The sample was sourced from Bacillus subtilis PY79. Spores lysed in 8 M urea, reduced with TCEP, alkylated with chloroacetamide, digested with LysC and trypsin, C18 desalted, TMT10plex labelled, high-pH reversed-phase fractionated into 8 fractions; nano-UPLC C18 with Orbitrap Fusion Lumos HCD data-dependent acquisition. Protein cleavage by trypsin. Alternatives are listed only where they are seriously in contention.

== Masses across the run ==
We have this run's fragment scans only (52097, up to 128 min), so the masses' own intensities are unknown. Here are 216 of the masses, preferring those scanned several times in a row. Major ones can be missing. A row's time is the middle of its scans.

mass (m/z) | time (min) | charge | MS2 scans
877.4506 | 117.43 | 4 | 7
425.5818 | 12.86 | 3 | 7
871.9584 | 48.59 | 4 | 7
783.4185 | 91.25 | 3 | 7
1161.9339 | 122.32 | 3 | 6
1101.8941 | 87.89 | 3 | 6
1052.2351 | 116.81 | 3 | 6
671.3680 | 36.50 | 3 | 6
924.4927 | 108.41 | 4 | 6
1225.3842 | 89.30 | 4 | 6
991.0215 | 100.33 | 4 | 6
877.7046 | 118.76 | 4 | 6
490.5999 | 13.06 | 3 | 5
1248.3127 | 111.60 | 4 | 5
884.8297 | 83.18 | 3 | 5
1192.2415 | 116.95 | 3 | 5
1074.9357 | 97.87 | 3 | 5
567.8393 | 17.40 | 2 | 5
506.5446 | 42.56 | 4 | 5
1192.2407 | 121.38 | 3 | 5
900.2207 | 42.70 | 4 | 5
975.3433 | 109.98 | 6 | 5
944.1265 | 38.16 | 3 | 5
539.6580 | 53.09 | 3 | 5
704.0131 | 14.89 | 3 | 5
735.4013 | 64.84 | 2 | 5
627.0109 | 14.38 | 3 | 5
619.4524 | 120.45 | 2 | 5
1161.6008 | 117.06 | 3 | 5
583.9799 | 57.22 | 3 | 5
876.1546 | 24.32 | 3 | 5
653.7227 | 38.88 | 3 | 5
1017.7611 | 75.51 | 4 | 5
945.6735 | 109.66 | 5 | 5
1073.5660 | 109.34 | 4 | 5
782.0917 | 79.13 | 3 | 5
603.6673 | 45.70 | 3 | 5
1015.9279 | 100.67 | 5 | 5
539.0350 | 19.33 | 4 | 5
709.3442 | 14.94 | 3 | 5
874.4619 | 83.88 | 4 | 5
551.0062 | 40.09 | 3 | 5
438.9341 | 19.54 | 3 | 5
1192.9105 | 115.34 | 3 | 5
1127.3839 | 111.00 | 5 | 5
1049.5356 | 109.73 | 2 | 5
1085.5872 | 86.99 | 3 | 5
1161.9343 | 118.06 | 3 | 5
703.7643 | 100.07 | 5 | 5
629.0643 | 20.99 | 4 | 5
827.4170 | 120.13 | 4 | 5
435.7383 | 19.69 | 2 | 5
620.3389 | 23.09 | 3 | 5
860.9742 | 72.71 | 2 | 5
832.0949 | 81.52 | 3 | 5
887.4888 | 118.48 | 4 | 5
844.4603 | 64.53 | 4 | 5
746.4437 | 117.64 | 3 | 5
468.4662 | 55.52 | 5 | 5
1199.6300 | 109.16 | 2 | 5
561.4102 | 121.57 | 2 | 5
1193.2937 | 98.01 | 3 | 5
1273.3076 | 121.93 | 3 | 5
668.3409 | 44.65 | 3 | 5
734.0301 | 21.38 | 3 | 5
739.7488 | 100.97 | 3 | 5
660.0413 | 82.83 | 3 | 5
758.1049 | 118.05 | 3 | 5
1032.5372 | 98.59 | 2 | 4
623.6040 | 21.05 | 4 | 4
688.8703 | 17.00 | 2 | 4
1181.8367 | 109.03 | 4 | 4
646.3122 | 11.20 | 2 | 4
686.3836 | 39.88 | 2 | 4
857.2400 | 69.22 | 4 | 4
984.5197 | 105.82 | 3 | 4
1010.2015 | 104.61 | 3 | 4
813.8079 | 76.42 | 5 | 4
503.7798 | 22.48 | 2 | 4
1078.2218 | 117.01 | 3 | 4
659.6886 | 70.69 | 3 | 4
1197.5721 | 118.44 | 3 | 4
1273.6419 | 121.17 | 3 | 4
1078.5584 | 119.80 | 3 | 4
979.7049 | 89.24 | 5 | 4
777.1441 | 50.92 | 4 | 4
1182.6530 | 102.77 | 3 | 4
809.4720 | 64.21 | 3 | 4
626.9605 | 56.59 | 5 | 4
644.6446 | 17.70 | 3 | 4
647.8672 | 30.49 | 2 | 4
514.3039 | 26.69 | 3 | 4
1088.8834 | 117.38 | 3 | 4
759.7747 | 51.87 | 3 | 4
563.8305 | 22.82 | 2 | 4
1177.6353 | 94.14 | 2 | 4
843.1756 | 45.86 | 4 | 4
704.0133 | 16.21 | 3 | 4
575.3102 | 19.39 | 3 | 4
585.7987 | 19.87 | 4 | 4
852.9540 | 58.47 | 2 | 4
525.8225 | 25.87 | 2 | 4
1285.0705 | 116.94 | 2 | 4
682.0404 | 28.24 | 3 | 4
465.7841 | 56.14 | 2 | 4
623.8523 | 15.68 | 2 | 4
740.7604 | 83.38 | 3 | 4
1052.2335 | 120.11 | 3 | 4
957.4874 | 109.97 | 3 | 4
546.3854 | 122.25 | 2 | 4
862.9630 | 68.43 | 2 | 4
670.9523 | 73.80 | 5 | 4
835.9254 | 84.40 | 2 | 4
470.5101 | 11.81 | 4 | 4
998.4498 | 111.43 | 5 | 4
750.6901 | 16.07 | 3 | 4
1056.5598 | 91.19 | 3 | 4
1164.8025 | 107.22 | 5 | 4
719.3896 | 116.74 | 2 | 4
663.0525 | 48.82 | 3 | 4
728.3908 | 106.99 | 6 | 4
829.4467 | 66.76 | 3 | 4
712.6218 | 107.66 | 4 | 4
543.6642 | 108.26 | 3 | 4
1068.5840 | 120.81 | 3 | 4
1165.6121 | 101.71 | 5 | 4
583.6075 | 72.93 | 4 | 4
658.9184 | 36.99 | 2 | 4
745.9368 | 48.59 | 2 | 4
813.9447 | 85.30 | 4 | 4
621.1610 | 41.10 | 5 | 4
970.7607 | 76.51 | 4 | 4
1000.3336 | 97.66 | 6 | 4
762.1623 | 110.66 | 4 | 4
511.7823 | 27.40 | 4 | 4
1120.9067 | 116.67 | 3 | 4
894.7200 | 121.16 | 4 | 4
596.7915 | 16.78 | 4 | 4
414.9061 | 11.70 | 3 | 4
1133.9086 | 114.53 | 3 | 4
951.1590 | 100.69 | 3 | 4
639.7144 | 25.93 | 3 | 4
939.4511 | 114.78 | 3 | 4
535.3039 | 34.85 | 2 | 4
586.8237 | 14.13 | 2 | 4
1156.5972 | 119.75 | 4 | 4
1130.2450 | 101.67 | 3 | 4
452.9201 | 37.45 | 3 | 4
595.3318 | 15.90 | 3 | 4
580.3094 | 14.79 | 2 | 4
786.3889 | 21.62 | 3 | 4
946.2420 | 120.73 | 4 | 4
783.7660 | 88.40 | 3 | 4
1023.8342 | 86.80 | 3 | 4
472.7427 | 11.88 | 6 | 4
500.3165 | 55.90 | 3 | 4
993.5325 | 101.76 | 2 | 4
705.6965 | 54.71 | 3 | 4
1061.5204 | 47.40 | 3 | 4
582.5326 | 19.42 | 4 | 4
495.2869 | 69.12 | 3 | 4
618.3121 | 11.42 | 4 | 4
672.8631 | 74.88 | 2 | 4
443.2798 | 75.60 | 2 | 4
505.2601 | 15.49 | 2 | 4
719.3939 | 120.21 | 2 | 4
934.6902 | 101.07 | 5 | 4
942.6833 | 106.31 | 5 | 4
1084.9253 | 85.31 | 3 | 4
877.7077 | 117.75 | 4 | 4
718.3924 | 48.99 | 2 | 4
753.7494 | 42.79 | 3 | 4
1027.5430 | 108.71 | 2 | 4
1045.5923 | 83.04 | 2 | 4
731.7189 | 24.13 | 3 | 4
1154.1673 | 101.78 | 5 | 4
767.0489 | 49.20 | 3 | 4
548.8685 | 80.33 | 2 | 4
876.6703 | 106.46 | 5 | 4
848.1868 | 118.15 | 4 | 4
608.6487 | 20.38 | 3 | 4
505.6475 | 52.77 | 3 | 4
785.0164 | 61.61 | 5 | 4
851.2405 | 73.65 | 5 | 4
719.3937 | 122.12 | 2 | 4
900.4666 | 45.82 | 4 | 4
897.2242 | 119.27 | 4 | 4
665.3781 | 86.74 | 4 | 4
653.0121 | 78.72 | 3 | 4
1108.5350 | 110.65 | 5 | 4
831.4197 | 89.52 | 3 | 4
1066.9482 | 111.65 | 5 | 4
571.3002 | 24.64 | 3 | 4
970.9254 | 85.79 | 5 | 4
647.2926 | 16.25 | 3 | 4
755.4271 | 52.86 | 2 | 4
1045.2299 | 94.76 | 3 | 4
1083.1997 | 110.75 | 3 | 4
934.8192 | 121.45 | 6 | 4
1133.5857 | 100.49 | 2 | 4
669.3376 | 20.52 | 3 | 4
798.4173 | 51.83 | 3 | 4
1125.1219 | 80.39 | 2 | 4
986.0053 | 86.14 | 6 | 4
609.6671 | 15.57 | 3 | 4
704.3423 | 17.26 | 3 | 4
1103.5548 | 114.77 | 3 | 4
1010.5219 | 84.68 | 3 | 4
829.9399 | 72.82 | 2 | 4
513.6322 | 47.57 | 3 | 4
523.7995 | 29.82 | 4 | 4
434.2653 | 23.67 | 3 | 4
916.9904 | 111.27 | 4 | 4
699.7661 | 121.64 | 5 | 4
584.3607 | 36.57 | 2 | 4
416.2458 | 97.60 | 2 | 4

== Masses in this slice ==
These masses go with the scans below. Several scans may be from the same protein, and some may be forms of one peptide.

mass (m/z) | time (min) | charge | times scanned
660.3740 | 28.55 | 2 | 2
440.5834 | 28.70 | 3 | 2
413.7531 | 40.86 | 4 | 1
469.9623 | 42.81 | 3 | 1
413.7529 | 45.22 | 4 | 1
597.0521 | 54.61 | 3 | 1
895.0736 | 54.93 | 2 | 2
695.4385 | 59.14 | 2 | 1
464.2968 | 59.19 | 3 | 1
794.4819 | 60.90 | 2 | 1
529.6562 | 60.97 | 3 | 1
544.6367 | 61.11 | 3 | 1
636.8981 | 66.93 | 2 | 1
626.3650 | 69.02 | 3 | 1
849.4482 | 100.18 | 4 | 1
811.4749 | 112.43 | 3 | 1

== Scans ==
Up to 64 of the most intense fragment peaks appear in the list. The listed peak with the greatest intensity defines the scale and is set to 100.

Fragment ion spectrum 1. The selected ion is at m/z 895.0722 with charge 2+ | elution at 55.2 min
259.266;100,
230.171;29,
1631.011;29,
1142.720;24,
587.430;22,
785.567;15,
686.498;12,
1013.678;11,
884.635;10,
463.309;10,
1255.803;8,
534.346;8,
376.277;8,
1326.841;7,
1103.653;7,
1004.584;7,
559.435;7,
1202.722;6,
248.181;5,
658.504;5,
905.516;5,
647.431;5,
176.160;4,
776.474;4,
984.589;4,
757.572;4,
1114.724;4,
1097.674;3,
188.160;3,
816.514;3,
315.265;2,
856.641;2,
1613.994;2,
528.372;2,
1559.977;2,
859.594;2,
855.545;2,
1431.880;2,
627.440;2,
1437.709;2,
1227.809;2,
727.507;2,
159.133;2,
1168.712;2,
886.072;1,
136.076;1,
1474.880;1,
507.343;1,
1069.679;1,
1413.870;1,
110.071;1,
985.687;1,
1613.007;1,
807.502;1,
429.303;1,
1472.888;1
ID: [TMT6plex]-K[TMT6plex]VVVEEIASK[TMT6plex] (confidence 99%)
From: Large ribosomal subunit protein uL10 (rplJ, P42923)
Fragment matches:
- 230.171: whole tag
- 376.277: y1
- 463.309: y2
- 507.343: b5^2
- 534.346: y3
- 559.435: a1
- 587.430: b1
- 647.431: y4
- 658.504: a2
- 686.498: b2
- 757.572: a3
- 776.474: y5
- 785.567: b3
- 856.641: a4
- 884.635: b4
- 886.072: precursor-H2O^2
- 905.516: y6
- 985.687: a5
- 1004.584: y7
- 1013.678: b5
- 1103.653: y8
- 1114.724: a6
- 1142.720: b6
- 1202.722: y9
- 1227.809: a7
- 1255.803: b7
- 1326.841: b8
- 1413.870: b9

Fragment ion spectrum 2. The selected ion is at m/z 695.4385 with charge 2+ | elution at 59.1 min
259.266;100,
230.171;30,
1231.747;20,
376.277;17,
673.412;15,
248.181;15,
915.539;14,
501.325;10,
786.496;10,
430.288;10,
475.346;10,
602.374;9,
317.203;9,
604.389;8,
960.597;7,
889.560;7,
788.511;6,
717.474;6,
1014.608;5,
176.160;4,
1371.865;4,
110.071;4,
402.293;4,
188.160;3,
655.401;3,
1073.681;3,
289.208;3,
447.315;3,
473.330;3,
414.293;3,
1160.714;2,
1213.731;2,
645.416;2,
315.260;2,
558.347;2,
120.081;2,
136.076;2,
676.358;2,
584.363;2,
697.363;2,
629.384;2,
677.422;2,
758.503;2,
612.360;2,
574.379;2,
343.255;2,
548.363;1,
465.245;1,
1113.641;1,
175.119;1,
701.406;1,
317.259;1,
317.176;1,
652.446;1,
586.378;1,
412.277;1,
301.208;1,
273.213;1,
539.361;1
ID: [TMT6plex]-SLATAIEVK[TMT6plex] (confidence 99%)
From: GTPase HflX (hflX, P94478)
Fragment matches:
- 230.171: whole tag
- 289.208: a1
- 317.203: b1
- 376.277: y1
- 402.293: a2
- 412.277: b2-H2O
- 430.288: b2
- 473.330: a3
- 475.346: y2
- 501.325: b3
- 574.379: a4
- 584.363: b4-H2O
- 586.378: y3-H2O
- 602.374: b4
- 604.389: y3
- 645.416: a5
- 655.401: b5-H2O
- 673.412: b5
- 717.474: y4
- 758.503: a6
- 786.496: b6
- 788.511: y5
- 889.560: y6
- 915.539: b7
- 960.597: y7
- 1014.608: b8
- 1073.681: y8

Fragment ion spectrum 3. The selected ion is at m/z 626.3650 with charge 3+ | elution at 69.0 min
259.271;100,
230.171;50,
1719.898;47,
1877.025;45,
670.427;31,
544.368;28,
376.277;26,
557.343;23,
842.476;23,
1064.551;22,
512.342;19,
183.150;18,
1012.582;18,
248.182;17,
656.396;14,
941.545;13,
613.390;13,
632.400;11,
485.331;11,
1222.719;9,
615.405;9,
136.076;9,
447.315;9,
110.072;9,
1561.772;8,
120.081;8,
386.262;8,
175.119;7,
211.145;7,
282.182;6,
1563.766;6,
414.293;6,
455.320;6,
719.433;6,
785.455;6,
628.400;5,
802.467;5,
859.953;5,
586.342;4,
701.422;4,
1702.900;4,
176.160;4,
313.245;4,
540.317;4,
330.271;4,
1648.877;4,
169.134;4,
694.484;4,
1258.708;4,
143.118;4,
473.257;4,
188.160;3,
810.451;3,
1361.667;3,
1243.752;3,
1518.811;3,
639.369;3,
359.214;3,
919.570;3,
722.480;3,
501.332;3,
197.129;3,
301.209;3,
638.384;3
ID: [TMT6plex]-AIAFSTEDVVAPAK[TMT6plex] (confidence 99%)
From: Large ribosomal subunit protein uL10 (rplJ, P42923)
Fragment matches:
- 120.081: imm(F)
- 230.171: whole tag
- 301.209: b1
- 376.277: y1
- 414.293: b2
- 447.315: y2
- 485.331: b3
- 544.368: y3
- 615.405: y4
- 632.400: b4
- 701.422: b5-H2O
- 719.433: b5
- 802.467: b6-H2O
- 1064.551: b8

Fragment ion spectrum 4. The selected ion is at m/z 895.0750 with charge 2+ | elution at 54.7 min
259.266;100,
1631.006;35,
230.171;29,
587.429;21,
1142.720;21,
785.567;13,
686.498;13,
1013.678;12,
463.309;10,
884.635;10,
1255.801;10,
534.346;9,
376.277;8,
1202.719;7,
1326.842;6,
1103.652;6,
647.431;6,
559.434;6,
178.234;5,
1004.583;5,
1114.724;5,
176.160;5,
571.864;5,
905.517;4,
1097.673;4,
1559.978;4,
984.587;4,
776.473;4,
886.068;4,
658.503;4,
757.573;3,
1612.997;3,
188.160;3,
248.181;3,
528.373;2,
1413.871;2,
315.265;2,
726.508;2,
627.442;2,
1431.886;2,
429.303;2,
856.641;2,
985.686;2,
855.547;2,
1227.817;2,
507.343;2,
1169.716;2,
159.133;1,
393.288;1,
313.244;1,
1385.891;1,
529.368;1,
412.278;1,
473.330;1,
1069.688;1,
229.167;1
Same precursor as scan 1. Shared peaks include that scan's y2, y3, y4, y5, y6, y7, y8 and y9.
ID: [TMT6plex]-K[TMT6plex]VVVEEIASK[TMT6plex] (confidence 99%)
From: Large ribosomal subunit protein uL10 (rplJ, P42923)
Fragment matches:
- 230.171: whole tag
- 376.277: y1
- 463.309: y2
- 507.343: b5^2
- 534.346: y3
- 559.434: a1
- 571.864: b6^2
- 587.429: b1
- 647.431: y4
- 658.503: a2
- 686.498: b2
- 757.573: a3
- 776.473: y5
- 785.567: b3
- 856.641: a4
- 884.635: b4
- 886.068: precursor-H2O^2
- 905.517: y6
- 985.686: a5
- 1004.583: y7
- 1013.678: b5
- 1103.652: y8
- 1114.724: a6
- 1142.720: b6
- 1202.719: y9
- 1227.817: a7
- 1255.801: b7
- 1326.842: b8
- 1413.871: b9

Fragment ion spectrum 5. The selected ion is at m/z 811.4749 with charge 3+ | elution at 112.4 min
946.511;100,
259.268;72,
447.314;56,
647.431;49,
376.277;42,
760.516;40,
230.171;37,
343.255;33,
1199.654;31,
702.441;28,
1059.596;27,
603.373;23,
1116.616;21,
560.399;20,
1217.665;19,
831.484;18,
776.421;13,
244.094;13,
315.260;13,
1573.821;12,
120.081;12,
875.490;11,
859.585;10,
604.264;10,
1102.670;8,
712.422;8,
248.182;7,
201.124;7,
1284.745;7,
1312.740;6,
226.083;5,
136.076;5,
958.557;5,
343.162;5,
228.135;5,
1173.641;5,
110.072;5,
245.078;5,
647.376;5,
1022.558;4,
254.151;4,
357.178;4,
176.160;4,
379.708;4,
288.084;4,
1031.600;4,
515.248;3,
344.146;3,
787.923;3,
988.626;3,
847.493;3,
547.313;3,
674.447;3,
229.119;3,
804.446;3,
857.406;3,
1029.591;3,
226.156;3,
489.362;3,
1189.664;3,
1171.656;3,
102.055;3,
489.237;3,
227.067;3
ID: [TMT6plex]-IPYVEDIGTINEVISLAK[TMT6plex] (confidence 99%)
From: Putative pyruvate, phosphate dikinase regulatory protein (yqfL, P54470)
Fragment matches:
- 102.055: imm(E)
- 136.076: imm(Y)
- 201.124: IS internal
- 226.083: NE-H2O internal
- 227.067: ED-H2O internal
- 228.135: IN internal
- 229.119: VE internal
- 230.171: whole tag
- 244.094: NE internal
- 245.078: ED internal
- 315.260: a1
- 343.162: NEV internal
- 343.255: b1
- 344.146: VED internal
- 357.178: INE internal
- 376.277: y1
- 447.314: y2
- 489.237: PYVE internal
- 560.399: y3
- 603.373: b3
- 604.264: PYVED internal
- 647.431: y4
- 674.447: a4
- 702.441: b4
- 760.516: y5
- 831.484: b5
- 859.585: y6
- 946.511: b6
- 988.626: y7
- 1031.600: a7
- 1059.596: b7
- 1102.670: y8
- 1116.616: b8
- 1189.664: a9
- 1199.654: b9-H2O
- 1217.665: b9
- 1312.740: b10-H2O

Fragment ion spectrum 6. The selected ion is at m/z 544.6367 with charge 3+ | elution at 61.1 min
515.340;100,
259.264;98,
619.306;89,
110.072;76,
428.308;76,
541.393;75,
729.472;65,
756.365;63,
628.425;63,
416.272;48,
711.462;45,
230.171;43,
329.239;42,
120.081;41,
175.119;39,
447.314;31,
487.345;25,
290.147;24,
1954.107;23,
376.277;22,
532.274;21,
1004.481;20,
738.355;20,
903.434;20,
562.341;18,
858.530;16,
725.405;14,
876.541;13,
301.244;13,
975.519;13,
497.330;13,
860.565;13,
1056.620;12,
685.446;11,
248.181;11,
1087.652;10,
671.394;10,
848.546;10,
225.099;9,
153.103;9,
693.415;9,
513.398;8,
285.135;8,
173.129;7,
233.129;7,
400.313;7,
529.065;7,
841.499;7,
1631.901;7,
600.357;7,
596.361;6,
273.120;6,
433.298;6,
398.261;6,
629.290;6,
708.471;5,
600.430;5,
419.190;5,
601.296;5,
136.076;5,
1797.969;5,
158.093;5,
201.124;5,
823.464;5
ID: [TMT6plex]-VSVITFHSLEDR (confidence 99%)
From: Ribosomal RNA small subunit methyltransferase H (rsmH, Q07876)
Fragment matches:
- 110.072: imm(H)
- 120.081: imm(F)
- 158.093: y1-NH3
- 173.129: SL-CO internal
- 175.119: y1
- 201.124: SL internal
- 225.099: HS internal
- 230.171: whole tag
- 273.120: y2-NH3
- 285.135: FH internal
- 290.147: y2
- 301.244: a1
- 329.239: b1
- 398.261: b2-H2O
- 416.272: b2
- 419.190: y3
- 487.345: a3
- 497.330: b3-H2O
- 515.340: b3
- 532.274: y4
- 600.430: a4
- 601.296: y5-H2O
- 619.306: y5
- 628.425: b4
- 711.462: b5-H2O
- 729.472: b5
- 738.355: y6-H2O
- 756.365: y6
- 848.546: a6
- 858.530: b6-H2O
- 876.541: b6
- 903.434: y7
- 1004.481: y8
- 1631.901: precursor
Probably mixed in: [TMT6plex]-EAAVALGVPYGK[TMT6plex], charge 3, m/z 545.00; its peaks: y1 376.277, y2 433.298, y3 596.361, b4 600.357, b5 671.394, y4 693.415, b7 841.499

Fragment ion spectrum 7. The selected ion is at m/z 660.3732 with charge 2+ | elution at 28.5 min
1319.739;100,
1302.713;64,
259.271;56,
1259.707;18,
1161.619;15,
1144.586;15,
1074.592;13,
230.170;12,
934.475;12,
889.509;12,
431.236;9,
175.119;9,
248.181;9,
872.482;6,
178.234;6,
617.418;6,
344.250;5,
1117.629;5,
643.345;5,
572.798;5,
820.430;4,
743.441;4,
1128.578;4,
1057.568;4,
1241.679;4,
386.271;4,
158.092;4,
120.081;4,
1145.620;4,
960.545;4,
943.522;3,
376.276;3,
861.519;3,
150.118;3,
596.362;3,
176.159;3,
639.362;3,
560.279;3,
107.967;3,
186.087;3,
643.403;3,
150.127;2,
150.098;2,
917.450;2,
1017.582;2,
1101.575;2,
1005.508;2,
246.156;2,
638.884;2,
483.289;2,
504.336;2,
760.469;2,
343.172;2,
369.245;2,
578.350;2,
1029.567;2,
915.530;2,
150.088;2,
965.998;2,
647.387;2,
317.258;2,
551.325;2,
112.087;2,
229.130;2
ID: [TMT6plex]-RNFIEANAR (confidence 99%)
From: DNA gyrase subunit B (gyrB, P05652)
Fragment matches:
- 112.087: imm(R-NH3)
- 120.081: imm(F)
- 158.092: y1-NH3
- 175.119: y1
- 229.130: y2-NH3
- 230.170: whole tag
- 246.156: y2
- 343.172: y3-NH3
- 386.271: b1
- 431.236: y4
- 483.289: b2-NH3
- 560.279: y5
- 647.387: b3
- 743.441: b4-NH3
- 760.469: b4
- 820.430: y7
- 861.519: a5
- 872.482: b5-NH3
- 889.509: b5
- 917.450: y8-NH3
- 934.475: y8
- 943.522: b6-NH3
- 960.545: b6
- 1057.568: b7-NH3
- 1074.592: b7
- 1117.629: a8
- 1145.620: b8
- 1319.739: precursor

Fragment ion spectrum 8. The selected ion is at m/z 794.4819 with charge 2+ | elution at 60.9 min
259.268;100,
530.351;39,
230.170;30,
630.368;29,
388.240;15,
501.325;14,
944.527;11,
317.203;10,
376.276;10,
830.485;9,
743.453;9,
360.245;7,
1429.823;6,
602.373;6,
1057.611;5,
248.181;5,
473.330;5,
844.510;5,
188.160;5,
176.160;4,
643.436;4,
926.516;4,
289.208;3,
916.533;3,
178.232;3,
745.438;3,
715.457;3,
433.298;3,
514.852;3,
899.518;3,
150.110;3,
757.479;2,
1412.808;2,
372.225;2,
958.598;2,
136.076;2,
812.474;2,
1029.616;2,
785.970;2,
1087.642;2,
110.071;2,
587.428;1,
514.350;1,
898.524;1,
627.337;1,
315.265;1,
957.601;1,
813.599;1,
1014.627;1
ID: [TMT6plex]-SALEISNLPGK[TMT6plex] selected as M+1 (confidence 99%)
From: DNA gyrase subunit B (gyrB, P05652)
Fragment matches:
- 230.170: whole tag
- 289.208: a1
- 317.203: b1
- 360.245: a2
- 376.276: y1
- 388.240: b2
- 433.298: y2
- 473.330: a3
- 501.325: b3
- 530.351: y3
- 602.373: a4
- 630.368: b4
- 643.436: y4
- 715.457: a5
- 743.453: b5
- 757.479: y5
- 812.474: b6-H2O
- 830.485: b6
- 844.510: y6
- 916.533: a7
- 926.516: b7-H2O
- 944.527: b7
- 957.601: y7
- 958.598: y7 isotope
- 1029.616: a8
- 1057.611: b8

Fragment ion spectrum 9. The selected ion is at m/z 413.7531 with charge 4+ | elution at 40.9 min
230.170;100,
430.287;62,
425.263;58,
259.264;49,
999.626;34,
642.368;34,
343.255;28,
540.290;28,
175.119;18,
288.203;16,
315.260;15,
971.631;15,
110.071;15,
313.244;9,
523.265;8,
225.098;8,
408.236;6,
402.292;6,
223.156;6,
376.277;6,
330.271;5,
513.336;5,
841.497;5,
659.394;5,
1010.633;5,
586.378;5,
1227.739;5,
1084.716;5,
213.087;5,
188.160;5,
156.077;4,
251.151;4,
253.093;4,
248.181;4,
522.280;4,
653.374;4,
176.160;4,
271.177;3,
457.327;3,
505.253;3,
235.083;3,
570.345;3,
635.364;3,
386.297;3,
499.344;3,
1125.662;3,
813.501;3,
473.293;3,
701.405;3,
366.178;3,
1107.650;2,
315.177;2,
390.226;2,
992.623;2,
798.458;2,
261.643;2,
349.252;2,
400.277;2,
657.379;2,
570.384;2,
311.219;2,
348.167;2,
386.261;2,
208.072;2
ID: [TMT6plex]-ISPDK[TMT6plex]LN[Deamidated]HIR (confidence 99%)
From: Putative pyruvate, phosphate dikinase regulatory protein (yqfL, P54470)
Fragment matches:
- 110.071: imm(H)
- 175.119: y1
- 213.087: PD internal
- 223.156: HI-CO internal
- 225.098: N[Deamidated]H-CO internal
- 230.170: whole tag
- 251.151: HI internal
- 253.093: N[Deamidated]H internal
- 271.177: y2-NH3
- 288.203: y2
- 315.260: a1
- 343.255: b1
- 366.178: LN[Deamidated]H internal
- 402.292: a2
- 425.263: y3
- 430.287: b2
- 473.293: DK[TMT6plex] internal
- 499.344: a3
- 522.280: y4-H2O
- 523.265: y4-NH3
- 540.290: y4
- 570.345: PDK[TMT6plex] internal
- 586.378: DK[TMT6plex]L internal
- 642.368: b4
- 653.374: y5
- 657.379: SPDK[TMT6plex] internal
- 701.405: DK[TMT6plex]LN[Deamidated] internal
- 798.458: PDK[TMT6plex]LN[Deamidated] internal
- 971.631: a5
- 999.626: b5
- 1010.633: y6
- 1107.650: y7-H2O
- 1125.662: y7
- 1227.739: b7

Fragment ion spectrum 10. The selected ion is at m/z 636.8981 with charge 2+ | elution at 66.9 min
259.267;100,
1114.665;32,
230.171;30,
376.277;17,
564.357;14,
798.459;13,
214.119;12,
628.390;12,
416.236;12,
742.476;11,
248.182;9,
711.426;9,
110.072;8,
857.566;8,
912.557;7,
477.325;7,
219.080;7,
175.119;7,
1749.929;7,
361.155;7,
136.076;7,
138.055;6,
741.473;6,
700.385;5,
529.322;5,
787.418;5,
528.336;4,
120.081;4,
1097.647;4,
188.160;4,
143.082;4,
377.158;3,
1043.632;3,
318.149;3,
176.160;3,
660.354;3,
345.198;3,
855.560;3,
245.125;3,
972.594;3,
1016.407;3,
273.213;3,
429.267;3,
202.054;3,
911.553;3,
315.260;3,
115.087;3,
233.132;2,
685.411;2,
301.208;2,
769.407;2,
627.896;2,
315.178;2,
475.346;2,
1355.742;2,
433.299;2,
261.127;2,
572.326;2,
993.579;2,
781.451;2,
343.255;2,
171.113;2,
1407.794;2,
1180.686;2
ID: [TMT6plex]-ADIVLIGVSR selected as M+1 (confidence 80%)
From: Putative pyruvate, phosphate dikinase regulatory protein (yqfL, P54470), if the peptide is right
Fragment matches:
- 175.119: y1
- 230.171: whole tag
- 245.125: y2-NH3
- 273.213: a1
- 301.208: b1
- 416.236: b2
- 529.322: b3
- 628.390: b4
- 741.473: b5
- 742.476: b5 isotope

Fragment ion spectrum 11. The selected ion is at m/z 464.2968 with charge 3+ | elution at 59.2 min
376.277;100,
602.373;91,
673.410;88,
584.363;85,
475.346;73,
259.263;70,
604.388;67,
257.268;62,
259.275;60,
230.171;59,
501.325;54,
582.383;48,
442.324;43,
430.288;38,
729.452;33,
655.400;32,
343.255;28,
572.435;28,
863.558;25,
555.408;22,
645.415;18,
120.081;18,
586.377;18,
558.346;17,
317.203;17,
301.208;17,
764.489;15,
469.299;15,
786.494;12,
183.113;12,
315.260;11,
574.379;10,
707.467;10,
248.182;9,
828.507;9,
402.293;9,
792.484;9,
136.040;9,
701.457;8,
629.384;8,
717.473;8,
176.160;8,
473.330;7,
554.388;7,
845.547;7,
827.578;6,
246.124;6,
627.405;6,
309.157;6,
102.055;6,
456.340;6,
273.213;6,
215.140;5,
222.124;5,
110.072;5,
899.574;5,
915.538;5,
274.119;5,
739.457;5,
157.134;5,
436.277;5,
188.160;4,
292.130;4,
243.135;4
ID: [TMT6plex]-SLATAIEVK[TMT6plex] selected as M+1 (confidence 99%)
From: GTPase HflX (hflX, P94478)
Fragment matches:
- 102.055: imm(E)
- 215.140: IE-CO internal
- 230.171: whole tag
- 243.135: IE internal
- 317.203: b1
- 376.277: y1
- 402.293: a2
- 430.288: b2
- 436.277: y6-H2O^2
- 473.330: a3
- 475.346: y2
- 501.325: b3
- 574.379: a4
- 584.363: b4-H2O
- 586.377: y3-H2O
- 602.373: b4
- 604.388: y3
- 645.415: a5
- 655.400: b5-H2O
- 673.410: b5
- 717.473: y4
- 786.494: b6
- 915.538: b7

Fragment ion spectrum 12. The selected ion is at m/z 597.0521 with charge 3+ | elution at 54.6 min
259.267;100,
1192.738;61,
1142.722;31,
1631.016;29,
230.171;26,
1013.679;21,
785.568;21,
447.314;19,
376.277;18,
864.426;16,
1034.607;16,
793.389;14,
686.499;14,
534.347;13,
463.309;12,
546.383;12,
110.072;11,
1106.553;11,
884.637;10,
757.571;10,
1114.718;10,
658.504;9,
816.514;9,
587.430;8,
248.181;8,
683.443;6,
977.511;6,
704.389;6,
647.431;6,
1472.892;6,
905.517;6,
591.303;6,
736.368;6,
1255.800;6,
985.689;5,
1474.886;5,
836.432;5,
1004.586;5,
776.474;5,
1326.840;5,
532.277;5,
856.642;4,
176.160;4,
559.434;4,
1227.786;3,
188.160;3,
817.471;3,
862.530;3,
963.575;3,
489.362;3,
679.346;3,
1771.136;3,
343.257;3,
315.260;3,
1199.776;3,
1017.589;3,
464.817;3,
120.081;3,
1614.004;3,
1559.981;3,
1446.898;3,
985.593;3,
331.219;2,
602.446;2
The same neutral mass as scan 4, at another charge and at about the same time. Shared peaks include scan 4's b8, y1, y2, y3, y4, y5, y6 and y7.
ID: [TMT6plex]-K[TMT6plex]VVVEEIASK[TMT6plex] (confidence 99%)
From: Large ribosomal subunit protein uL10 (rplJ, P42923)
Fragment matches:
- 230.171: whole tag
- 376.277: y1
- 463.309: y2
- 534.347: y3
- 559.434: a1
- 587.430: b1
- 647.431: y4
- 658.504: a2
- 686.499: b2
- 757.571: a3
- 776.474: y5
- 785.568: b3
- 856.642: a4
- 884.637: b4
- 905.517: y6
- 985.689: a5
- 1004.586: y7
- 1013.679: b5
- 1142.722: b6
- 1255.800: b7
- 1326.840: b8

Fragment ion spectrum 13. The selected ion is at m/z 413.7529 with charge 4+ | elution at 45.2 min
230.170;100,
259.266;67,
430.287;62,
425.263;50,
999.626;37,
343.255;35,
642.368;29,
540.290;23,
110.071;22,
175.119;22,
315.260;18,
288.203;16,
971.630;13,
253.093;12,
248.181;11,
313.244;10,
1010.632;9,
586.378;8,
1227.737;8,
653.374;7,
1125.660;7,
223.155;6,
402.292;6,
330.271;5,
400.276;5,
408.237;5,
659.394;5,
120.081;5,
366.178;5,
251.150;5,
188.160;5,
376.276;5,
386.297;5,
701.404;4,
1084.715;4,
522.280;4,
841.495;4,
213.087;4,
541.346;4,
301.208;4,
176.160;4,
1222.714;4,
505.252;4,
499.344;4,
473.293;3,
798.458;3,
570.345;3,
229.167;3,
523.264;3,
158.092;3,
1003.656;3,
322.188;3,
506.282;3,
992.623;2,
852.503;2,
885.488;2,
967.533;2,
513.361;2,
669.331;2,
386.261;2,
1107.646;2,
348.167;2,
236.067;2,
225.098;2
Same precursor as scan 9, but 4 min later. Recurring here: that scan's b7, y1, y2, y3, y4, y5, y6 and y7.
ID: [TMT6plex]-ISPDK[TMT6plex]LN[Deamidated]HIR (confidence 99%)
From: Putative pyruvate, phosphate dikinase regulatory protein (yqfL, P54470)
Fragment matches:
- 110.071: imm(H)
- 158.092: y1-NH3
- 175.119: y1
- 213.087: PD internal
- 223.155: HI-CO internal
- 225.098: N[Deamidated]H-CO internal
- 230.170: whole tag
- 251.150: HI internal
- 253.093: N[Deamidated]H internal
- 288.203: y2
- 315.260: a1
- 343.255: b1
- 366.178: LN[Deamidated]H internal
- 402.292: a2
- 425.263: y3
- 430.287: b2
- 473.293: DK[TMT6plex] internal
- 499.344: a3
- 522.280: y4-H2O
- 523.264: y4-NH3
- 540.290: y4
- 570.345: PDK[TMT6plex] internal
- 586.378: DK[TMT6plex]L internal
- 642.368: b4
- 653.374: y5
- 701.404: DK[TMT6plex]LN[Deamidated] internal
- 798.458: PDK[TMT6plex]LN[Deamidated] internal
- 971.630: a5
- 999.626: b5
- 1010.632: y6
- 1107.646: y7-H2O
- 1125.660: y7
- 1222.714: y8
- 1227.737: b7

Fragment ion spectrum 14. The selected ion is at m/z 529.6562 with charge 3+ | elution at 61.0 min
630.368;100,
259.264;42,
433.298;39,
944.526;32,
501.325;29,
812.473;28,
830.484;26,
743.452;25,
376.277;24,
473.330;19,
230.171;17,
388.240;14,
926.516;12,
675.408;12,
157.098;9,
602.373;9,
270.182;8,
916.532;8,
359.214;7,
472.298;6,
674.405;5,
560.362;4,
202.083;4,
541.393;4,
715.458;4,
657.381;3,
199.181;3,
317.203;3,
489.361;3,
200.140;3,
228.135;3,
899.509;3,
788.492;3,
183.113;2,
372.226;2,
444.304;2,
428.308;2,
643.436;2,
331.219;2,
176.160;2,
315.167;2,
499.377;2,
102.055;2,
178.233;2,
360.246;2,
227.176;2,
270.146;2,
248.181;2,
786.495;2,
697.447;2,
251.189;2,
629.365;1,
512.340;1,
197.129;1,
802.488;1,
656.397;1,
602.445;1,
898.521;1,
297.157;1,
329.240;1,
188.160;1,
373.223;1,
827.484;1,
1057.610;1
ID: [TMT6plex]-SALEISNLPGK[TMT6plex] (confidence 99%)
From: DNA gyrase subunit B (gyrB, P05652)
Fragment matches:
- 102.055: imm(E)
- 200.140: NL-CO internal
- 202.083: SN internal
- 228.135: NL internal
- 230.171: whole tag
- 297.157: ISN-H2O internal
- 315.167: ISN internal
- 317.203: b1
- 360.246: a2
- 376.277: y1
- 388.240: b2
- 433.298: y2
- 473.330: a3
- 501.325: b3
- 512.340: y3-H2O
- 602.373: a4
- 630.368: b4
- 643.436: y4
- 715.458: a5
- 743.452: b5
- 802.488: a6
- 812.473: b6-H2O
- 827.484: y6-NH3
- 830.484: b6
- 916.532: a7
- 926.516: b7-H2O
- 944.526: b7
- 1057.610: b8

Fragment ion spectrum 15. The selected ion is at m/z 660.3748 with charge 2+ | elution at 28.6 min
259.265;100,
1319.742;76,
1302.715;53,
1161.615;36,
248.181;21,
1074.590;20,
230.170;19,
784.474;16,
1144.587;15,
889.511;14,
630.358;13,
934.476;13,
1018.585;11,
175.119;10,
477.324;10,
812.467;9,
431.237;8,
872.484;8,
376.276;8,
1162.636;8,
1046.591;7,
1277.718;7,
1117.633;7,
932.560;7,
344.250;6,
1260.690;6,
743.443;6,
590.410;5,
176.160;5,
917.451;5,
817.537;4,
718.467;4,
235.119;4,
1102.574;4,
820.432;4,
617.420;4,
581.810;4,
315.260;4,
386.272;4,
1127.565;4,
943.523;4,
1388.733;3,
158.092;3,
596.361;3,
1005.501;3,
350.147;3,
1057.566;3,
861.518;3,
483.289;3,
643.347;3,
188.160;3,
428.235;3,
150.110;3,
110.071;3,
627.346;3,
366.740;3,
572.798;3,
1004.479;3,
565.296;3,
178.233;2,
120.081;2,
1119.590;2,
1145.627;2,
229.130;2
Same precursor as scan 7 and at about the same time. The peaks in common include that scan's b1, b5, b7, b8, y1, y4, y7 and y8.
ID: [TMT6plex]-RNFIEANAR (confidence 99%)
From: DNA gyrase subunit B (gyrB, P05652)
Fragment matches:
- 120.081: imm(F)
- 158.092: y1-NH3
- 175.119: y1
- 229.130: y2-NH3
- 230.170: whole tag
- 386.272: b1
- 431.237: y4
- 483.289: b2-NH3
- 630.358: b3-NH3
- 743.443: b4-NH3
- 820.432: y7
- 861.518: a5
- 872.484: b5-NH3
- 889.511: b5
- 917.451: y8-NH3
- 934.476: y8
- 943.523: b6-NH3
- 1046.591: a7
- 1057.566: b7-NH3
- 1074.590: b7
- 1117.633: a8
- 1145.627: b8
- 1319.742: precursor

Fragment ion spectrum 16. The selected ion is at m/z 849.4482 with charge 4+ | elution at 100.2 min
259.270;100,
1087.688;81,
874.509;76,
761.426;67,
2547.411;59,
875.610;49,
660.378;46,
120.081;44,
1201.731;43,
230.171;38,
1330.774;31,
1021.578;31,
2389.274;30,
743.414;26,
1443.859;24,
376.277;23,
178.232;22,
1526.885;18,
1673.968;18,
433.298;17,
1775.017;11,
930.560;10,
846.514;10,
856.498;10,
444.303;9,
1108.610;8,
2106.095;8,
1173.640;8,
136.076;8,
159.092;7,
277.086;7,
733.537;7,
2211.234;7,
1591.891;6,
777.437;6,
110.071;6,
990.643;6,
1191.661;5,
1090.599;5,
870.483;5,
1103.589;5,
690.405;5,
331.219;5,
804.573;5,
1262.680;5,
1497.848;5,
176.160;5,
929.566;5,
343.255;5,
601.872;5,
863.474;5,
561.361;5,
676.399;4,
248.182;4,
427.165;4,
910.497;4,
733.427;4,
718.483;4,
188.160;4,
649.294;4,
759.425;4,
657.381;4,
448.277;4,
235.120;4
ID: [TMT6plex]-TITDTLFSTAM[Oxidation]ETFM[Oxidation]LENPDAAK[TMT6plex]K[TMT6plex] (confidence 99%)
From: DNA gyrase subunit B (gyrB, P05652)
Fragment matches:
- 120.081: imm(F)
- 230.171: whole tag
- 277.086: M[Oxidation]E internal
- 331.219: b1
- 376.277: y1
- 444.303: b2
- 657.381: y8-NH3^2
- 660.378: b4
- 733.427: a5
- 733.537: y2
- 743.414: b5-H2O
- 761.426: b5
- 804.573: y3
- 846.514: a6
- 856.498: b6-H2O
- 874.509: b6
- 875.610: y4
- 990.643: y5
- 1021.578: b7
- 1087.688: y6
- 1090.599: b8-H2O
- 1108.610: b8
- 1201.731: y7
- 1262.680: b10-H2O
- 1330.774: y8
- 1443.859: y9
- 1673.968: y11-CH4SO
- 1775.017: y12-CH4SO

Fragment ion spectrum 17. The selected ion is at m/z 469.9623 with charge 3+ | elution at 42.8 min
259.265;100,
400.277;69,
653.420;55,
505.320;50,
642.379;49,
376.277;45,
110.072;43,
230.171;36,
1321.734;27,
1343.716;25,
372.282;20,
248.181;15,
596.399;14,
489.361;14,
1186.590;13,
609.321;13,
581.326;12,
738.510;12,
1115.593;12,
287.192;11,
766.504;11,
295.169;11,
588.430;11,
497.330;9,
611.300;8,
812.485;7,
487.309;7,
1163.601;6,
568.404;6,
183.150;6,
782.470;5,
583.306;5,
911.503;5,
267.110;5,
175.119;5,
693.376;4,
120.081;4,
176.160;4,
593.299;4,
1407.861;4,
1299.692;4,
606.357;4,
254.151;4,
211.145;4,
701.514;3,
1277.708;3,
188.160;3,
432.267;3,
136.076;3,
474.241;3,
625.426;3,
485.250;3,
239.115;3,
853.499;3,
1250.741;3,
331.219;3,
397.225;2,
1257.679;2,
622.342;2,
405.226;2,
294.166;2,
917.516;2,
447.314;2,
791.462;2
ID: [TMT6plex]-GIPVGIHEK[TMT6plex] (confidence 99%)
From: DNA gyrase subunit B (gyrB, P05652)
Fragment matches:
- 110.072: imm(H)
- 183.150: IP-CO internal
- 211.145: IP internal
- 230.171: whole tag
- 239.115: HE-CO internal
- 254.151: PVG internal
- 267.110: HE internal
- 287.192: b1
- 372.282: a2
- 376.277: y1
- 400.277: b2
- 487.309: y2-H2O
- 497.330: b3
- 505.320: y2
- 568.404: a4
- 596.399: b4
- 625.426: a5
- 642.379: y3
- 653.420: b5
- 738.510: a6
- 766.504: b6
- 812.485: y5

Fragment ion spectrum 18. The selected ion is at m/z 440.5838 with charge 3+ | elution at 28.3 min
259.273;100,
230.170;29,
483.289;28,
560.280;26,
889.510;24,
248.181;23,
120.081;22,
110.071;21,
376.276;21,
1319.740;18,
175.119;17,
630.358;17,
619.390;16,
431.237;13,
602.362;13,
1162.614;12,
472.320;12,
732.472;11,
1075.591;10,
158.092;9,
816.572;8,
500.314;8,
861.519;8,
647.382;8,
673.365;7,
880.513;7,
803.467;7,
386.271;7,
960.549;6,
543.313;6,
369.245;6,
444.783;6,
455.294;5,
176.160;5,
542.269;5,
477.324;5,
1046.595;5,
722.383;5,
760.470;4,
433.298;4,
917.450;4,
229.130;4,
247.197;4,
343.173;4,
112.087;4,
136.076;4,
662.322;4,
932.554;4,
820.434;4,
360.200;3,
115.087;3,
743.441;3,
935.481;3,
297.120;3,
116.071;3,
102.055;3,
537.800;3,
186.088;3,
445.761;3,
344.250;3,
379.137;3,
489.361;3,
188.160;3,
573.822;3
Same neutral mass as scan 7, at another charge and at about the same time. Shared peaks include that scan's b3, b4, b5, b6, y1, y4, y5 and y7.
ID: [TMT6plex]-RNFIEANAR (confidence 99%)
From: DNA gyrase subunit B (gyrB, P05652)
Fragment matches:
- 102.055: imm(E)
- 112.087: imm(R-NH3)
- 120.081: imm(F)
- 158.092: y1-NH3
- 175.119: y1
- 229.130: y2-NH3
- 230.170: whole tag
- 343.173: y3-NH3
- 360.200: y3
- 386.271: b1
- 431.237: y4
- 472.320: a2
- 483.289: b2-NH3
- 500.314: b2
- 537.800: b7^2
- 542.269: y5-H2O
- 560.280: y5
- 619.390: a3
- 630.358: b3-NH3
- 647.382: b3
- 673.365: y6
- 732.472: a4
- 743.441: b4-NH3
- 760.470: b4
- 820.434: y7
- 861.519: a5
- 889.510: b5
- 917.450: y8-NH3
- 932.554: a6
- 960.549: b6
- 1319.740: precursor

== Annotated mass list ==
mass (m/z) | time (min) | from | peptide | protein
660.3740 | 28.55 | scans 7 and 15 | [TMT6plex]-RNFIEANAR | gyrB
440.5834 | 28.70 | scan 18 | [TMT6plex]-RNFIEANAR | gyrB
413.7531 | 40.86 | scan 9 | [TMT6plex]-ISPDK[TMT6plex]LN[Deamidated]HIR | yqfL
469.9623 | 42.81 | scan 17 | [TMT6plex]-GIPVGIHEK[TMT6plex] | gyrB
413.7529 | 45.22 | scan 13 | [TMT6plex]-ISPDK[TMT6plex]LN[Deamidated]HIR | yqfL
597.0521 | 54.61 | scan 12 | [TMT6plex]-K[TMT6plex]VVVEEIASK[TMT6plex] | rplJ
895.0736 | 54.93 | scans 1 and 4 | [TMT6plex]-K[TMT6plex]VVVEEIASK[TMT6plex] | rplJ
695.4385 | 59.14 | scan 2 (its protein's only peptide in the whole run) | [TMT6plex]-SLATAIEVK[TMT6plex] | hflX (rests on one peptide)
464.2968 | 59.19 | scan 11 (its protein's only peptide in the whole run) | [TMT6plex]-SLATAIEVK[TMT6plex] selected as M+1 | hflX (rests on one peptide)
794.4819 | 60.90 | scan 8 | [TMT6plex]-SALEISNLPGK[TMT6plex] selected as M+1 | gyrB
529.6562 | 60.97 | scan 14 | [TMT6plex]-SALEISNLPGK[TMT6plex] | gyrB
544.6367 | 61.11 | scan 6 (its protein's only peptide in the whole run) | [TMT6plex]-VSVITFHSLEDR | rsmH (rests on one peptide)
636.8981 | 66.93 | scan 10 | [TMT6plex]-ADIVLIGVSR selected as M+1 (uncertain) | yqfL, if the peptide is right
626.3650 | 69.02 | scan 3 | [TMT6plex]-AIAFSTEDVVAPAK[TMT6plex] | rplJ
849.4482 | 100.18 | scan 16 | [TMT6plex]-TITDTLFSTAM[Oxidation]ETFM[Oxidation]LENPDAAK[TMT6plex]K[TMT6plex] | gyrB
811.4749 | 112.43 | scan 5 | [TMT6plex]-IPYVEDIGTINEVISLAK[TMT6plex] | yqfL

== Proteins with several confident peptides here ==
- Scans 1, 3, 4 and 12: 2 peptides of Large ribosomal subunit protein uL10 (rplJ, P42923). These scans cover residues 9-18 and 81-94 of its 166 residues.
- Scans 5, 9 and 13: 2 peptides of Putative pyruvate, phosphate dikinase regulatory protein (yqfL, P54470). These scans cover residues 40-57 and 199-208 of its 270 residues. Scan 10 may belong here too.
- Scans 7, 8, 14, 15, 16, 17 and 18: 4 peptides of DNA gyrase subunit B (gyrB, P05652). These scans cover residues 79-87, 351-374, 400-410 and 623-631 of its 638 residues.